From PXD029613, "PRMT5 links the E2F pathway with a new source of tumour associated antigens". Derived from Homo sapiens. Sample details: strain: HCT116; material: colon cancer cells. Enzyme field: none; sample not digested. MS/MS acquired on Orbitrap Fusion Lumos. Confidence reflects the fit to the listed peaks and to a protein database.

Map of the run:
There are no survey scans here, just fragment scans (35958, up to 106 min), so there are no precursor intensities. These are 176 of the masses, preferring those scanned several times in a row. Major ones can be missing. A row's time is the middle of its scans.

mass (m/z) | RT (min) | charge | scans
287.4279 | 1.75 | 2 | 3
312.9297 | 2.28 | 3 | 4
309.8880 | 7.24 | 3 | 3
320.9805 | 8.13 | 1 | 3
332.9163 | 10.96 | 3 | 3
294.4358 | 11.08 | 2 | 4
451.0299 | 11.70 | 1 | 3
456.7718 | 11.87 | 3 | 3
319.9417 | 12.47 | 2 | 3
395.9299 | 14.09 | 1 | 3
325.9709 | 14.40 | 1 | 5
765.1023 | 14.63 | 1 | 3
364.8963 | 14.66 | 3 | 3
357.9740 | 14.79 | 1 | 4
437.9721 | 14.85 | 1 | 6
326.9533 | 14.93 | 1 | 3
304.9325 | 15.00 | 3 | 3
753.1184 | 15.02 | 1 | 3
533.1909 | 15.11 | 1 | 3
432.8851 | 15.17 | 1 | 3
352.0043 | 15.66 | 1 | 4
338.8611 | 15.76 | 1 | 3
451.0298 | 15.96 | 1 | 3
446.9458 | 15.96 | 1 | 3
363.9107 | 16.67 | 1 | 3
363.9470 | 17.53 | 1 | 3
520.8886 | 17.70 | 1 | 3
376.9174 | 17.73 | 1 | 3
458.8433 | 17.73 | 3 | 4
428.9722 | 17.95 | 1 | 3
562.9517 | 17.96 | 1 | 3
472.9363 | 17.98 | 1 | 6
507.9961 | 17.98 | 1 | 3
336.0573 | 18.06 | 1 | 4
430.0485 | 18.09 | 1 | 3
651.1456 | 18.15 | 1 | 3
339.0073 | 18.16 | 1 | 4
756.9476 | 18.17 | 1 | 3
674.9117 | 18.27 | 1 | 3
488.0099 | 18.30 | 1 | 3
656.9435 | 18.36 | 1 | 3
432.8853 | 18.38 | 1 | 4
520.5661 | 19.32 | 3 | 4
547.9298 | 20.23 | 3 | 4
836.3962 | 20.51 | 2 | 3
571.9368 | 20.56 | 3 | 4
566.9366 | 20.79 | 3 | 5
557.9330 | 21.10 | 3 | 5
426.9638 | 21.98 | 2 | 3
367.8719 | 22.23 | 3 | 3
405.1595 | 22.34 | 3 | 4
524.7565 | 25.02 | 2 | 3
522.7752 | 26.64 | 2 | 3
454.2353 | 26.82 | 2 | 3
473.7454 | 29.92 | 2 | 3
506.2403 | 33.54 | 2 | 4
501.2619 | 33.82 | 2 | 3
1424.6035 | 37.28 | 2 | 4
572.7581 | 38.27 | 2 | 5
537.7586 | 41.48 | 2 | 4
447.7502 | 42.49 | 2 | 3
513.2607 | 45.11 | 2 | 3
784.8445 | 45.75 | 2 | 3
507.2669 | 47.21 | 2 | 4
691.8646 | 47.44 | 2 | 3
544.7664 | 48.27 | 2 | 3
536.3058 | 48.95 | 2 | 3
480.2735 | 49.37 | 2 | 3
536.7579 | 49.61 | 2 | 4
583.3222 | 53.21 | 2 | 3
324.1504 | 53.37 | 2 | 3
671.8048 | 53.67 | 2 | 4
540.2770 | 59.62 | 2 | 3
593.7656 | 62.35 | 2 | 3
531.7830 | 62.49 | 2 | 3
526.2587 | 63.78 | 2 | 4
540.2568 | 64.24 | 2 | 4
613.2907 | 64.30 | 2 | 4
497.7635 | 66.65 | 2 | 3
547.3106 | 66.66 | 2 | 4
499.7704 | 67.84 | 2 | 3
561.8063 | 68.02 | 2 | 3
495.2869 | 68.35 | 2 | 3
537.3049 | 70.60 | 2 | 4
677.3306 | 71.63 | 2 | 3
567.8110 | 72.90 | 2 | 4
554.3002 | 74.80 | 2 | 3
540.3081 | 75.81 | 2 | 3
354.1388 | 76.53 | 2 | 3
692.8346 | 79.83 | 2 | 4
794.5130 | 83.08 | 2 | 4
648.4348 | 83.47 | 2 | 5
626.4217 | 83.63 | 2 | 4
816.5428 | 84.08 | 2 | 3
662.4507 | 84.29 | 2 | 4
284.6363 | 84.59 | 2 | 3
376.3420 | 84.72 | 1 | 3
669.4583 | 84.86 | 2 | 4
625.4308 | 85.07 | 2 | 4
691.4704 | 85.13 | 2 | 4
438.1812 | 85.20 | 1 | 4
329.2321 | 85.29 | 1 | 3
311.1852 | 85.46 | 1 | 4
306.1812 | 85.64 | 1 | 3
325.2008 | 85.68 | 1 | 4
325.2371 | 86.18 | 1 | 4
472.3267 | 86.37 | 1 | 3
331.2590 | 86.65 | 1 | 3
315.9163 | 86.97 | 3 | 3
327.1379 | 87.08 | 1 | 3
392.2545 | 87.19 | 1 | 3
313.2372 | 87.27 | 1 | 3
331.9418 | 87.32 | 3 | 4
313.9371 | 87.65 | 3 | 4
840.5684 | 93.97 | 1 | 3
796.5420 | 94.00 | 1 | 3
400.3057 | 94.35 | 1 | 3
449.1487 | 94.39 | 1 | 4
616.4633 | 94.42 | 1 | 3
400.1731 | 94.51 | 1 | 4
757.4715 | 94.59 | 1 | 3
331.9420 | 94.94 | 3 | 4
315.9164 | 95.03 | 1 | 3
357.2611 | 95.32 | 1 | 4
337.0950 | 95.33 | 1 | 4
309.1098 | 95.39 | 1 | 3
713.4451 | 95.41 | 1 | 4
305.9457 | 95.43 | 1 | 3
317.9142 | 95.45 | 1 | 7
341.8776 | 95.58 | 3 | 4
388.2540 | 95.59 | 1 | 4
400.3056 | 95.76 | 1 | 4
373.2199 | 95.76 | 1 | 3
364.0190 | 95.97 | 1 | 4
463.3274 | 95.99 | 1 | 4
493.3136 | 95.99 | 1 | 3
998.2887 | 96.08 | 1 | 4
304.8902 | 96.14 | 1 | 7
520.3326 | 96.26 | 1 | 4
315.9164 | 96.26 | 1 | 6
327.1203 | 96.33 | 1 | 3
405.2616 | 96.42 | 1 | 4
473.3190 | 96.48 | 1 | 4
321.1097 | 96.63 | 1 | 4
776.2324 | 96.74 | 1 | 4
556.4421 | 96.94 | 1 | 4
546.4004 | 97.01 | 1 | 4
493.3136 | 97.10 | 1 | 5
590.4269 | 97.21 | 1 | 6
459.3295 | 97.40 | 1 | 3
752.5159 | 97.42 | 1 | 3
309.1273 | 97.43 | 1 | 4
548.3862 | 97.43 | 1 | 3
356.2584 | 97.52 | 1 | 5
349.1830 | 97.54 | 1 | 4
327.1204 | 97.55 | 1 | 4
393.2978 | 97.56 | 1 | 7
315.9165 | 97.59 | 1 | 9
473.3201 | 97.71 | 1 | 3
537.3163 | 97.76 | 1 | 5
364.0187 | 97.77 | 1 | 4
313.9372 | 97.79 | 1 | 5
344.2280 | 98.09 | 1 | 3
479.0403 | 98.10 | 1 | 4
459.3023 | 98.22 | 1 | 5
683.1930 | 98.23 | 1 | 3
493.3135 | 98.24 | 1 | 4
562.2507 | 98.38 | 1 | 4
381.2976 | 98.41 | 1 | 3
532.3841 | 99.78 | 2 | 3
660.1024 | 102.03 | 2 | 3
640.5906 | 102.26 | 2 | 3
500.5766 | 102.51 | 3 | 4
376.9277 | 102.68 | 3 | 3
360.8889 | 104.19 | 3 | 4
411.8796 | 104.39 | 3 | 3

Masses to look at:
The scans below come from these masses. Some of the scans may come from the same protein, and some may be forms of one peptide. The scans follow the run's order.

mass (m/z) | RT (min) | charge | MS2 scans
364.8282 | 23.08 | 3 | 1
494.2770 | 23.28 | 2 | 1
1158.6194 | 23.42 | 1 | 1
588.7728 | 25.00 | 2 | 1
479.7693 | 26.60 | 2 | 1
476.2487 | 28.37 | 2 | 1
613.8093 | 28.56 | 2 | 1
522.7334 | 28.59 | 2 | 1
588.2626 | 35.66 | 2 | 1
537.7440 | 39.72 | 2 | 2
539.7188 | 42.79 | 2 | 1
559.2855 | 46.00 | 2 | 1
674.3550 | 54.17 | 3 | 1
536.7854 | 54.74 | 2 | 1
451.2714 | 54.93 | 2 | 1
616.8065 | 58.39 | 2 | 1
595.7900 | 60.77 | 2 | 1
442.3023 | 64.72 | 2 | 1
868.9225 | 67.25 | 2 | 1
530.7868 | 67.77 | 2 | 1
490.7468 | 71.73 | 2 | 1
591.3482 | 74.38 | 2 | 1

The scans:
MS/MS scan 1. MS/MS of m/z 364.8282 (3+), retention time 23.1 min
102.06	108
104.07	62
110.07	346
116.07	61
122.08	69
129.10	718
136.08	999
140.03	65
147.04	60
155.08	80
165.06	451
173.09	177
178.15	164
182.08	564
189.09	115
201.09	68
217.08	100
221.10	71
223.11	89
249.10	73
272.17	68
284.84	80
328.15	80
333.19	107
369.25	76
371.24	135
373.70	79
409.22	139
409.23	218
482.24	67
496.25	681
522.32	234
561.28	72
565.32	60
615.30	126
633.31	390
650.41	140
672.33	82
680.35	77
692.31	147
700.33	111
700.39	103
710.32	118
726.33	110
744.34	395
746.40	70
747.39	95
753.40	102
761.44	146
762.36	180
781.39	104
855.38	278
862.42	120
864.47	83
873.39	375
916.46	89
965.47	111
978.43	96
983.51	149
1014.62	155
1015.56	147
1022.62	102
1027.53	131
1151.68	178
Annotation: no assignments
Leading candidate: unknown

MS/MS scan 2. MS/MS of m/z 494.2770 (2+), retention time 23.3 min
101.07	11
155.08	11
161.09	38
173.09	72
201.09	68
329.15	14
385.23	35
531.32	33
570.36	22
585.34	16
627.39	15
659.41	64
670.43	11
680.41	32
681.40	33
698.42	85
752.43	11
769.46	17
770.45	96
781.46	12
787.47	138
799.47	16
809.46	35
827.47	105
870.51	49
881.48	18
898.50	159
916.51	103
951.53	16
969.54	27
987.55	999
Annotation:
y2 161.09
y5 531.32
y6 659.41
y7 787.47
y8 916.51
b2 201.09
b3 329.15
b5 585.34
b6 698.42
b7 827.47
b8 898.50
y7-H2O 769.46
y7-NH3 770.45
y7-H2O++ 385.23
b6-H2O 680.41
b6-NH3 681.40
b7-H2O 809.46
b8-NH3 881.48
a2 173.09
a6 670.43
a7 799.47
a8 870.51
prec 987.55
immonium Q 101.07
Leading candidate: AEQKKLEAA (confidence 99%)

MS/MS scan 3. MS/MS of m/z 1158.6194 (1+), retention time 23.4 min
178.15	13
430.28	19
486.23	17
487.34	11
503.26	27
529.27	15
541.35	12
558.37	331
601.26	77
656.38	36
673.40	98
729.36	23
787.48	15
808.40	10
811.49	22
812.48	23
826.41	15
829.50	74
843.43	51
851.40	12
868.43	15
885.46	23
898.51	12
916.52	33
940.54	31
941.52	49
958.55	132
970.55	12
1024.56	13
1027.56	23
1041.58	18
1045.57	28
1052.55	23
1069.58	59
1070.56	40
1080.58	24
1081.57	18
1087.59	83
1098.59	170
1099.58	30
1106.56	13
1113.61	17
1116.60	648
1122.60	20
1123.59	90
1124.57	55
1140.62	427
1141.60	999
Annotation:
y4 430.28
y5 558.37
y6 673.40
y7 829.50
y8 958.55
y9 1087.59
b4 486.23
b5 601.26
b6 729.36
b7 885.46
b9 1069.58
y5-NH3 541.35
y6-NH3 656.38
y7-H2O 811.49
y7-NH3 812.48
y8-H2O 940.54
y8-NH3 941.52
y9-NH3 1070.56
b7-NH3 868.43
b9-NH3 1052.55
a9 1041.58
prec-H2O 1140.62
prec-NH3 1141.60
int ERDK 529.27
Leading candidate: AEERDKRLAA (confidence 99%)

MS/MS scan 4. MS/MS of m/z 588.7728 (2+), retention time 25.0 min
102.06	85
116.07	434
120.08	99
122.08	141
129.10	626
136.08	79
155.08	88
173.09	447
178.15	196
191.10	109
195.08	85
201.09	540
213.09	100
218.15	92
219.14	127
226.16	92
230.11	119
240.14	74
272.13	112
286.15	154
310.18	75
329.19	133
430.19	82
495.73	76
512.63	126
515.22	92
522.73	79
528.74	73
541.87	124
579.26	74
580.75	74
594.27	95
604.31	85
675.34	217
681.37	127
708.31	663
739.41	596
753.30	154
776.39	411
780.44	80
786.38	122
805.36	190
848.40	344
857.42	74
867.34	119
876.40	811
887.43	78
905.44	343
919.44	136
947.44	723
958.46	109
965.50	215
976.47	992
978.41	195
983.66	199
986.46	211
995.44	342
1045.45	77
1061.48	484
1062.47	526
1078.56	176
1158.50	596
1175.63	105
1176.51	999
Annotation:
y1 116.07
y2 230.11
y8 848.40
b2 201.09
b5 594.27
b6 708.31
b7 805.36
b8 876.40
b9 947.44
b10 1061.48
y2-NH3 213.09
b8-NH3++ 430.19
b10-NH3++ 522.73
a2 173.09
a9 919.44
int PAA 240.14
immonium E 102.06
Leading candidate: AEQQHNPAANP (confidence 99%)

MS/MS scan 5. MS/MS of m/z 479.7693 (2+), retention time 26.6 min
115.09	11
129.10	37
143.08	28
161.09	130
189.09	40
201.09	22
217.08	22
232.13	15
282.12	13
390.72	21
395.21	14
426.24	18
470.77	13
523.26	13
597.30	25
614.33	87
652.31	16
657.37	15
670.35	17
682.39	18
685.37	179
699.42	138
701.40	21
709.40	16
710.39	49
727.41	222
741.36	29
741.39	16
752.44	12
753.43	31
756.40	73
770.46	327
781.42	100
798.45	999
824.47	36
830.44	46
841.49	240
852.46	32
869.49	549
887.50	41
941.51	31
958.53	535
Annotation:
y2 161.09
y3 232.13
y7 701.40
y8 830.44
b5 614.33
b6 727.41
b7 798.45
b8 869.49
y2-H2O 143.08
b5-NH3 597.30
b6-H2O 709.40
b6-NH3 710.39
b7-NH3 781.42
b7-H2O++ 390.72
b8-NH3 852.46
b8-H2O++ 426.24
a6 699.42
a7 770.46
a8 841.49
prec-H2O++ 470.77
prec 958.53
int AE 201.09
Leading candidate: KERAELAAA (confidence 99%)

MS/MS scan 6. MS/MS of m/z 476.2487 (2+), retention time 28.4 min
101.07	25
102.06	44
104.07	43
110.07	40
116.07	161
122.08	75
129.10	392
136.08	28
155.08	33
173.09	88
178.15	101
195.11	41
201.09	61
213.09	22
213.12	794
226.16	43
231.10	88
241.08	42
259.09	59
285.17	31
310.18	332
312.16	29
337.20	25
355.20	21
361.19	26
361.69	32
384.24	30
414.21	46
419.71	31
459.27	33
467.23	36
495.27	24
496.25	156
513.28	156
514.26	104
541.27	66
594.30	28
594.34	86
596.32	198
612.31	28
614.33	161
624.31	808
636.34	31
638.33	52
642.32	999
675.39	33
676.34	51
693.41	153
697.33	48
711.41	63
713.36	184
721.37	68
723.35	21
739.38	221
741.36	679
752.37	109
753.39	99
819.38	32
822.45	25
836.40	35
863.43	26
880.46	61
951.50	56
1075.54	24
Annotation:
y1 116.07
y2 213.12
y3 310.18
y5 594.34
y6 693.41
y7 822.45
b2 259.09
b4 514.26
b5 642.32
b6 739.38
y2-H2O 195.11
b2-H2O 241.08
b4-H2O 496.25
b5-H2O 624.31
b6-H2O 721.37
b6-H2O++ 361.19
a1 102.06
a2 231.10
a5 614.33
int RQ 285.17
int VRQ 384.24
int EVRQ 513.28
immonium Q 101.07
Leading candidate: EEVRQPPP (confidence 99%)

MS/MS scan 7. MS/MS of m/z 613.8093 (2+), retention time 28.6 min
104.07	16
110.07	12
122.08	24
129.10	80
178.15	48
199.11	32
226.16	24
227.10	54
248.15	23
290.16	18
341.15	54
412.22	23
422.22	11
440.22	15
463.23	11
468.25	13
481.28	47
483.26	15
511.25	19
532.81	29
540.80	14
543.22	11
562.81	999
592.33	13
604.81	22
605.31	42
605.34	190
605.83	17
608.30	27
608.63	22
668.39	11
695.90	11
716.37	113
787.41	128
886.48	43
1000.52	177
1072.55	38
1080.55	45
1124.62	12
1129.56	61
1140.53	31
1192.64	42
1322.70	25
Annotation:
y8 716.37
y9 787.41
y10 886.48
y11 1000.52
y12 1129.56
b2 227.10
b3 341.15
b4 440.22
b5 511.25
b11 1080.55
a2 199.11
a4 412.22
a5 483.26
prec-H2O++ 604.81
Leading candidate: PENVAPRSGATAG (confidence 99%)

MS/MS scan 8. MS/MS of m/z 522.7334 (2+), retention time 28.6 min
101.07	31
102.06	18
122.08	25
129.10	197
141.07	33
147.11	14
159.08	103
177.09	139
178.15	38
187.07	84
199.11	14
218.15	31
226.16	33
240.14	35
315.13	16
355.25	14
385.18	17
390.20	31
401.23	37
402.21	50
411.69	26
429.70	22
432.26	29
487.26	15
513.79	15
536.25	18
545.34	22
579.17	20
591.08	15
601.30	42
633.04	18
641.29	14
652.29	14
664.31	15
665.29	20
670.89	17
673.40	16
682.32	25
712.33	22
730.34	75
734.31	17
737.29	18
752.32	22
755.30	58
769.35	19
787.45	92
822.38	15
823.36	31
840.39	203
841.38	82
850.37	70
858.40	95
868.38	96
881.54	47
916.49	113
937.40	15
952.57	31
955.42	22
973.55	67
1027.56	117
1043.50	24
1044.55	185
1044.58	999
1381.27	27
Annotation:
y2 177.09
y6 601.30
y7 730.34
y8 858.40
y8++ 429.70
b2 187.07
b3 315.13
b7 755.30
b8 868.38
b9 955.42
y7-H2O 712.33
y8-H2O 840.39
y8-NH3 841.38
b7-H2O 737.29
b8-H2O 850.37
b9-H2O 937.40
a2 159.08
immonium Q 101.07
immonium E 102.06
Leading candidate: GEQESHSLSA (confidence 99%)

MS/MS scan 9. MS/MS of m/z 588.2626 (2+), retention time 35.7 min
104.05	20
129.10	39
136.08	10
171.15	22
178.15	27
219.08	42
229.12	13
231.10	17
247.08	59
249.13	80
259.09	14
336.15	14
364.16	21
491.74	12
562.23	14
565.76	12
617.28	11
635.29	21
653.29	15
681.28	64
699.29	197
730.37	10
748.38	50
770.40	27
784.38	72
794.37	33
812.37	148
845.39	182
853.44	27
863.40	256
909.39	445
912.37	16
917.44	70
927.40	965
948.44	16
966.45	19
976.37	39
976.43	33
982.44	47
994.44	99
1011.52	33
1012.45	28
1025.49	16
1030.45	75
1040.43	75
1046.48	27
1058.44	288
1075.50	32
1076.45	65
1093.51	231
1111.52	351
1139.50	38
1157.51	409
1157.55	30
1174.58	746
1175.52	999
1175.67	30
Annotation:
y2 249.13
y3 364.16
y6 770.40
y7 917.44
y8 1046.48
b2 259.09
b4 562.23
b5 699.29
b6 812.37
b7 927.40
b8 1058.44
y7-CH4SO 853.44
b5-CH4SO 635.29
b5-H2O 681.28
b6-CH4SO 748.38
b6-H2O 794.37
b7-CH4SO 863.40
b7-H2O 909.39
b8-CH4SO 994.44
b8-H2O 1040.43
a2 231.10
a6 784.38
a8 1030.45
prec 1175.52
immonium M 104.05
Leading candidate: EEM(+15.99)RHIDMV (confidence 99%)

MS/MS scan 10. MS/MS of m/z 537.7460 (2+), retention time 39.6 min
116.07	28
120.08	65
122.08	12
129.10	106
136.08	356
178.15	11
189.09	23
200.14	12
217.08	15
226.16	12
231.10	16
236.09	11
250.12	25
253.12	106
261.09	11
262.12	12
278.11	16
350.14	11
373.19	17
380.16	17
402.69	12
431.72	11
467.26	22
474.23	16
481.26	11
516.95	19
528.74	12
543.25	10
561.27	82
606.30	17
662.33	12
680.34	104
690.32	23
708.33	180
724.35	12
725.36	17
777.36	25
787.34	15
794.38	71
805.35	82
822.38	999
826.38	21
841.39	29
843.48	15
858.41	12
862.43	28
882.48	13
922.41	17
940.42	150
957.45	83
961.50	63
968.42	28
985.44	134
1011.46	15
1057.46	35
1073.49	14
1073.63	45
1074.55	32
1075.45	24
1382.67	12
Annotation:
y2 253.12
y7 858.41
b2 217.08
b3 373.19
b4 474.23
b5 561.27
b6 708.33
b7 822.38
b8 985.44
y3-NH3 350.14
y7-NH3 841.39
b5-H2O 543.25
b6-H2O 690.32
b7-NH3 805.35
b7-H2O++ 402.69
b8-NH3 968.42
a2 189.09
a6 680.34
a7 794.38
a8 957.45
prec-H2O++ 528.74
int NY-CO 250.12
int FN 262.12
int NY 278.11
immonium F 120.08
immonium Y 136.08
Leading candidate: SERTSFNYA (confidence 99%)

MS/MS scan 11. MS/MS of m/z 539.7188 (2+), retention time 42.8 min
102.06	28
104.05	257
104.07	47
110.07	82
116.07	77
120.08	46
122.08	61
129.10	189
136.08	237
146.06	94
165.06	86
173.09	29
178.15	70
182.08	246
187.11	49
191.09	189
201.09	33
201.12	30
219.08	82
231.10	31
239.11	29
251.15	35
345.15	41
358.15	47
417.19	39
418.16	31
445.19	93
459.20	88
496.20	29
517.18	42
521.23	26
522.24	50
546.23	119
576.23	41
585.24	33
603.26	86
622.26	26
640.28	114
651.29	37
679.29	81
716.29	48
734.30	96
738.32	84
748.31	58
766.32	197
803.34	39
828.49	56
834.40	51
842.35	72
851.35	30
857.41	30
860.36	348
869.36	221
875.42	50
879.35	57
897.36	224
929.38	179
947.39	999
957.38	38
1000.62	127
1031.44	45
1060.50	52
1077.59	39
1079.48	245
Annotation:
y1 182.08
y2 345.15
y5 640.28
y6 803.34
y7 860.36
y8 947.39
b2 219.08
b5 576.23
b7 734.30
b8 897.36
y5-H2O 622.26
y7-H2O 842.35
y8-H2O 929.38
b7-H2O 716.29
b8-H2O 879.35
a2 191.09
a8 869.36
int HT 239.11
int GYH 358.15
int SGYH 445.19
int GYHT 459.20
immonium M 104.05
immonium H 110.07
immonium Y 136.08
Leading candidate: MSGYHTGYY (confidence 99%)

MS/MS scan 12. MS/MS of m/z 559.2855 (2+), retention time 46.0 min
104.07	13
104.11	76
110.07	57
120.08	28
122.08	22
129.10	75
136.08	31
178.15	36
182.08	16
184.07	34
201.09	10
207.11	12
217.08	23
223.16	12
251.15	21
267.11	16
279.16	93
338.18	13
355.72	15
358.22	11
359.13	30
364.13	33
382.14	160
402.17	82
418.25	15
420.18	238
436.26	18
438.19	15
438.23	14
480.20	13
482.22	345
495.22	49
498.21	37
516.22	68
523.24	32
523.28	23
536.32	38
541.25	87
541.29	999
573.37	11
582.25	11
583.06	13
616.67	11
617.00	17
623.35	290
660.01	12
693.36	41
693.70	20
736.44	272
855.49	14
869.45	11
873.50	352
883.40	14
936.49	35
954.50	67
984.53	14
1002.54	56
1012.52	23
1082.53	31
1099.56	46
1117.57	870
Annotation:
y1 182.08
y2 338.18
y4 536.32
y5 623.35
y6 736.44
y7 873.50
y8 1002.54
b3 382.14
b4 495.22
b5 582.25
b8 936.49
y7-H2O 855.49
y8-H2O 984.53
b3-H2O 364.13
a2 217.08
prec 1117.57
immonium H 110.07
immonium Y 136.08
Leading candidate: DEHLSVVRY (confidence 99%)

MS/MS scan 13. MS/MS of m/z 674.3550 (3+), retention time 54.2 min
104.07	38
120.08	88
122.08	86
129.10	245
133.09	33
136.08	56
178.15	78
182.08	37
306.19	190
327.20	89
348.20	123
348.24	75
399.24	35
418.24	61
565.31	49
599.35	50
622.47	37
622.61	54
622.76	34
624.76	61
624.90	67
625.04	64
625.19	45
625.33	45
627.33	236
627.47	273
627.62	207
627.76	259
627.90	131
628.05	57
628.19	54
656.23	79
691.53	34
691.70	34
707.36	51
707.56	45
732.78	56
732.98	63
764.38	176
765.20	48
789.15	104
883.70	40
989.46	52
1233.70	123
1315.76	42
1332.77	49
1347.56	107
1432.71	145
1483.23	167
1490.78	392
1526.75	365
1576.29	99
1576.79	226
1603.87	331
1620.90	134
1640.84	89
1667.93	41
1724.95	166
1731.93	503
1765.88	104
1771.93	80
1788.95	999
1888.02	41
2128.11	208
Annotation:
b14 1490.78
b15 1603.87
b16 1731.93
b17 1788.95
b18 1888.02
b16-CH4SO 1667.93
b17-CH4SO 1724.95
b17-NH3 1771.93
immonium F 120.08
Leading candidate: AKDVKFGADARALM(+15.99)LQGVD (confidence 35%)

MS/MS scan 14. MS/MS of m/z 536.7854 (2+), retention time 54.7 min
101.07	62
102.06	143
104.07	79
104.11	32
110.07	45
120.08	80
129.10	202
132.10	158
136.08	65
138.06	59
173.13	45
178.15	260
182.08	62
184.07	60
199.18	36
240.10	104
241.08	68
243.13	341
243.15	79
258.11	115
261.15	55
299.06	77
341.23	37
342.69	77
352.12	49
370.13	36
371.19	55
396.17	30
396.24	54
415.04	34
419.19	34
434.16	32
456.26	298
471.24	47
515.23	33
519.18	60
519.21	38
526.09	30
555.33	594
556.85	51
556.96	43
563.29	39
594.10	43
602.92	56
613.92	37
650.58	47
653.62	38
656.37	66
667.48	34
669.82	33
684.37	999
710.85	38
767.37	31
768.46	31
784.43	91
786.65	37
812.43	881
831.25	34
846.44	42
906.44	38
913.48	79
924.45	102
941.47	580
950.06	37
Annotation:
y1 132.10
y2 261.15
b3 341.23
b4 456.26
b5 555.33
b6 684.37
b6++ 342.69
b7 812.43
b8 941.47
b8++ 471.24
y2-H2O 243.13
y3-H2O 371.19
b8-NH3 924.45
a6 656.37
a7 784.43
a8 913.48
int EQ-H2O 240.10
int EQ 258.11
immonium Q 101.07
immonium E 102.06
Leading candidate: RLADVEQEL (confidence 99%)

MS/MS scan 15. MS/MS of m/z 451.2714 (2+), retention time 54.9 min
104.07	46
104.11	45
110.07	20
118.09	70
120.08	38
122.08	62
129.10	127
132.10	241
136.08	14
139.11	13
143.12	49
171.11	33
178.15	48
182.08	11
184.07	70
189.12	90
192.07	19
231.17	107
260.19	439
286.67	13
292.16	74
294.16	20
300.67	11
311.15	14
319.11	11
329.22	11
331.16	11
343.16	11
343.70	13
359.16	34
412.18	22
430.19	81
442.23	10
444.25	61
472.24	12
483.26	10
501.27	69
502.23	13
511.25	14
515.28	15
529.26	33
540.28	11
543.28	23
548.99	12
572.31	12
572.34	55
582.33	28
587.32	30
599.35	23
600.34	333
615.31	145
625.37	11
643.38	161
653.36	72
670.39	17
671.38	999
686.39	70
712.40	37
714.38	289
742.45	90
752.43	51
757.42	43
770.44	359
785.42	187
Annotation:
y1 132.10
y2 231.17
b3 329.22
b4 444.25
b5 501.27
b6 600.34
b6++ 300.67
b7 671.38
b8 770.44
b5-H2O 483.26
b6-H2O 582.33
b6-NH3++ 292.16
b7-H2O 653.36
b8-H2O 752.43
a6 572.34
a7 643.38
a8 742.45
int VA-CO 143.12
int VA 171.11
int DGVA 343.16
int SDGV 359.16
Leading candidate: KLSDGVAVL (confidence 99%)
Probably co-isolated: DERTLVAV/2 at m/z 451.75, with y1 118.09, y2 189.12, b4 502.23, b5 615.31, b6 714.38, b7 785.42

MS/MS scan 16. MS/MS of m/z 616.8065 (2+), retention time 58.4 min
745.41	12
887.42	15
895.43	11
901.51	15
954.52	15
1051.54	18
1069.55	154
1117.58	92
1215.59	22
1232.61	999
Annotation:
y5 745.41
y6 901.51
y8 1117.58
b7 895.43
b8 1051.54
prec 1232.61
Leading candidate: DSERFFIRY (confidence 90%)

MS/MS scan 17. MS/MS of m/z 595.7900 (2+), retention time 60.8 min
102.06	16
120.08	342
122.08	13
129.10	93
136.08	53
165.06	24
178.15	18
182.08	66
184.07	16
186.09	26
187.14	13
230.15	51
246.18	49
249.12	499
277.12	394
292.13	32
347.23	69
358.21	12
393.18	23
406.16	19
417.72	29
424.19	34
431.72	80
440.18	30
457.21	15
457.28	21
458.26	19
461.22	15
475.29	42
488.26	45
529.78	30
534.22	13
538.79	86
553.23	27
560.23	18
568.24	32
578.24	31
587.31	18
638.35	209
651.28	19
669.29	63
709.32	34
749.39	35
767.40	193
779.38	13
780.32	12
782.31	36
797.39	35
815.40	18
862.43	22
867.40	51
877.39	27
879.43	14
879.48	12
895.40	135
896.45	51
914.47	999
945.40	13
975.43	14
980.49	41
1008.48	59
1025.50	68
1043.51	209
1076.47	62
Annotation:
y2 246.18
y3 347.23
y4 475.29
y5 638.35
y6 767.40
y7 914.47
y8 1043.51
b2 277.12
b3 424.19
b4 553.23
b7 945.40
y4-H2O 457.28
y4-NH3 458.26
y6-H2O 749.39
y7-H2O 896.45
y8-H2O 1025.50
a2 249.12
int TK 230.15
int YQ 292.13
int QTK 358.21
int YQT 393.18
int EFE 406.16
int FEY 440.18
int FEYQ 568.24
immonium E 102.06
immonium F 120.08
immonium Y 136.08
Leading candidate: FEFEYQTKV (confidence 99%)

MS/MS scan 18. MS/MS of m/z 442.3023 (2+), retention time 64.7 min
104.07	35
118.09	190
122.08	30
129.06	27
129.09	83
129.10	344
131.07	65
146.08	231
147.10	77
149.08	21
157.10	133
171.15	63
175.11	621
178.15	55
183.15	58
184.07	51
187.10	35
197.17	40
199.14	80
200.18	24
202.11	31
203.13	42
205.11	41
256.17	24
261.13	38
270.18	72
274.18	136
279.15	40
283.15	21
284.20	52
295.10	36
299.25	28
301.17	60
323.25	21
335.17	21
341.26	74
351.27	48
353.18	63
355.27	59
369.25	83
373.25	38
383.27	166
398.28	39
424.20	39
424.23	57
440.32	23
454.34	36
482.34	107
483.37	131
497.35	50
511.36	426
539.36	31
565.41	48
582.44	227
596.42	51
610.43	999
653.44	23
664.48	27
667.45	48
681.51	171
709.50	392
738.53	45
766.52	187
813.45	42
Annotation:
y1 118.09
y2 175.11
y3 274.18
y4 373.25
b3 341.26
b4 398.28
b5 511.36
b6 610.43
b7 709.50
b8 766.52
y2-H2O 157.10
y3-H2O 256.17
b3-H2O 323.25
a2 200.18
a5 483.37
a6 582.44
a7 681.51
a8 738.53
int VV-CO 171.15
int VV 199.14
int VLG 270.18
int LGI 284.20
int GIVV 369.25
int VLGI 383.27
Leading candidate: KVLGIVVGV (confidence 99%)

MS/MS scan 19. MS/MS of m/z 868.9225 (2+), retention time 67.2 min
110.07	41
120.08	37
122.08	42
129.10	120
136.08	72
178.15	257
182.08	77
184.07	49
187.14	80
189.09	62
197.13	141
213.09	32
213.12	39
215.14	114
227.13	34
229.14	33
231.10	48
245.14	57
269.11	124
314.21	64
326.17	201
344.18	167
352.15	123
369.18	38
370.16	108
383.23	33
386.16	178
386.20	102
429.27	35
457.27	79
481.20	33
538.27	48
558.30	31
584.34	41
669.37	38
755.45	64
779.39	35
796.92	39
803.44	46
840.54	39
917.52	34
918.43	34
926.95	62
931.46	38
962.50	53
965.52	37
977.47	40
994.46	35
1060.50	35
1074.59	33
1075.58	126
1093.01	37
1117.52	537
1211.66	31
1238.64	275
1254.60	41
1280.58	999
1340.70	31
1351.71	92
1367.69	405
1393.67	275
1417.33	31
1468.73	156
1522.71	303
Annotation:
y1 182.08
y2 269.11
y3 370.16
y7 931.46
y8 1060.50
y9 1117.52
y10 1280.58
y11 1393.67
y12 1522.71
b2 215.14
b3 344.18
b4 457.27
b8 962.50
b9 1075.58
b10 1238.64
b11 1367.69
b12 1468.73
y3-H2O 352.15
y4-H2O 481.20
b2-H2O 197.13
b3-H2O 326.17
a2 187.14
a4 429.27
int TS 189.09
int TE-H2O 213.09
int TE 231.10
immonium Y 136.08
Leading candidate: LTEIYGERLYETSY (confidence 99%)

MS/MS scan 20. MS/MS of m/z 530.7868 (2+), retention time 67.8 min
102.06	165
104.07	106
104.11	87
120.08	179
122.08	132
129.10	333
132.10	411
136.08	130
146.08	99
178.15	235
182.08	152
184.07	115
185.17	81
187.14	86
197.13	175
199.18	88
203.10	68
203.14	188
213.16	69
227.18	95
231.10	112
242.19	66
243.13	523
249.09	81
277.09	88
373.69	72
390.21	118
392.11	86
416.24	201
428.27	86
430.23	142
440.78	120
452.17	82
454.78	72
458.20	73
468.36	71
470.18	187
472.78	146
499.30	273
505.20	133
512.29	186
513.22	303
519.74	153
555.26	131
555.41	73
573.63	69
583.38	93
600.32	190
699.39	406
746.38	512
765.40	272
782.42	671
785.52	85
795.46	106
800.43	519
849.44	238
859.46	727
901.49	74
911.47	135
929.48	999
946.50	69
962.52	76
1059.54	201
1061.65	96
Annotation:
y1 132.10
b2 242.19
b3 428.27
b5 600.32
b6 699.39
b7 800.43
b8 929.48
y2-H2O 243.13
b7-H2O 782.42
b8-H2O 911.47
a8 901.49
int WGDV 458.20
immonium E 102.06
Leading candidate: KLWGDVTEI (confidence 99%)
Probably co-isolated: M(+15.99)EDIKILIA/2 at m/z 531.30, with y2 203.14, b2 277.09, b3 392.11, b4 505.20, b6 746.38, y7 785.52, b7 859.46

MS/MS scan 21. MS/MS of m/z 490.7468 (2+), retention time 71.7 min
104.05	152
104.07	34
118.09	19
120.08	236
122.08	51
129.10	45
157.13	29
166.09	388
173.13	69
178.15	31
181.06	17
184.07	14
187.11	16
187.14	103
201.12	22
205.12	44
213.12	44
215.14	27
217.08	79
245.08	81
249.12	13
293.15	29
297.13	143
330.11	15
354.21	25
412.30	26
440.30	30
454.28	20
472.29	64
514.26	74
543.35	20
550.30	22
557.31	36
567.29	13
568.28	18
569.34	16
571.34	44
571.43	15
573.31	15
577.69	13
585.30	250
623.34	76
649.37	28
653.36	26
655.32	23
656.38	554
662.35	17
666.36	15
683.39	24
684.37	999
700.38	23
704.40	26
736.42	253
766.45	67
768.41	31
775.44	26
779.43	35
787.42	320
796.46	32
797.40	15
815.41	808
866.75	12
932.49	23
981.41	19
Annotation:
y1 166.09
y2 297.13
y5 623.34
y6 736.42
b2 245.08
b4 514.26
b5 585.30
b5++ 293.15
b6 684.37
b7 815.41
b4-NH3++ 249.12
b5-H2O 567.29
b5-NH3 568.28
b6-H2O 666.36
b7-H2O 797.40
a2 217.08
a5 557.31
a6 656.38
a7 787.42
int LRAV 440.30
immonium M 104.05
immonium F 120.08
Leading candidate: DELRAVMF (confidence 99%)

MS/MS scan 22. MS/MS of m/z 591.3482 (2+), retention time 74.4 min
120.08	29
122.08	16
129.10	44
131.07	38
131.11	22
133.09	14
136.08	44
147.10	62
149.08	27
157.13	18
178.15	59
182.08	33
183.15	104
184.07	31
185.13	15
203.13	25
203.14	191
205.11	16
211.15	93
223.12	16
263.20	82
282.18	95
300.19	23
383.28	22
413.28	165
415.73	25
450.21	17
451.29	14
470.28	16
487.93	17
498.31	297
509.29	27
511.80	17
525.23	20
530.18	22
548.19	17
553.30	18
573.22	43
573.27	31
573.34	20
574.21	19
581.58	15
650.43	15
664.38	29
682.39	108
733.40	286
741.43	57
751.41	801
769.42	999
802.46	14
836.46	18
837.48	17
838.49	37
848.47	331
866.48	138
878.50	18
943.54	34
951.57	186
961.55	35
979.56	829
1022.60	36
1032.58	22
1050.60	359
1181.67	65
Annotation:
y2 203.14
y4 413.28
b3 383.28
b4 498.31
b6 682.39
b7 769.42
b8 866.48
b9 979.56
b10 1050.60
y2-H2O 185.13
b6-H2O 664.38
b7-H2O 751.41
b8-H2O 848.47
b9-H2O 961.55
b10-H2O 1032.58
a7 741.43
a9 951.57
a10 1022.60
int PL-CO 183.15
int PL 211.15
int PLA 282.18
int PSSPLA 553.30
Leading candidate: RLLDPSSPLAL (confidence 99%)

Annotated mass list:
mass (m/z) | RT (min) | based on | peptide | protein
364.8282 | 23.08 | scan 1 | unlabelled | -
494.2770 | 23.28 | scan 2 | AEQKKLEAA | NQO1
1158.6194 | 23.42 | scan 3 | AEERDKRLAA | RPS4X (or a close relative)
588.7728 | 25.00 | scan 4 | AEQQHNPAANP | CNOT1
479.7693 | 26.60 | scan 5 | KERAELAAA | TUBGCP2
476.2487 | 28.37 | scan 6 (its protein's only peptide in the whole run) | EEVRQPPP | WIZ (rests on one peptide)
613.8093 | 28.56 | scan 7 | PENVAPRSGATAG | CCT4
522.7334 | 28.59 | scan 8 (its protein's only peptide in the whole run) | GEQESHSLSA | SUZ12 (rests on one peptide)
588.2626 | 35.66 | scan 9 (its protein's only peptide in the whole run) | EEM(+15.99)RHIDMV | HK2 (rests on one peptide)
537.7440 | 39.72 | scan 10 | SERTSFNYA | NQO1
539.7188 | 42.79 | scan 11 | MSGYHTGYY | SMN1
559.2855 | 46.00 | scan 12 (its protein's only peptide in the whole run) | DEHLSVVRY | NUBP1 (rests on one peptide)
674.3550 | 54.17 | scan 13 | AKDVKFGADARALM(+15.99)LQGVD (only a guess) | HSPD1, if the peptide is right
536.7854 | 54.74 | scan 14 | RLADVEQEL | DLG5
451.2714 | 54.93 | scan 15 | KLSDGVAVL | HSPD1
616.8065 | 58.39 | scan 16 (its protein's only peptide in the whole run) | DSERFFIRY | TBCEL (rests on one peptide)
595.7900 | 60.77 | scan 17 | FEFEYQTKV | ASNS
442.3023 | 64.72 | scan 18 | KVLGIVVGV | CNOT1
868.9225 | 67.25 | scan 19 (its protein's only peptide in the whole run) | LTEIYGERLYETSY | GTF3C4 (rests on one peptide)
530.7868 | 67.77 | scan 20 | KLWGDVTEI | SHANK2
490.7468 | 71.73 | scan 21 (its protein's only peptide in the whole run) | DELRAVMF | MAP7D3 (rests on one peptide)
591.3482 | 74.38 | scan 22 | RLLDPSSPLAL | SHANK2

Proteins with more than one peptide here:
- Scans 2 and 10: 2 peptides of NAD(P)H dehydrogenase [quinone] 1 (NQO1, P15559). These scans cover residues 13-21 and 87-95 of its 274 residues.
- Scans 4 and 18: 2 peptides of CCR4-NOT transcription complex subunit 1 (CNOT1, A5YKK6). These scans cover residues 1915-1925 and 1965-1973 of its 2376 residues.
- Scans 20 and 22: 2 peptides of SH3 and multiple ankyrin repeat domains protein 2 (SHANK2, Q9UPX8). These scans cover residues 1208-1218 and 1603-1611 of its 1849 residues.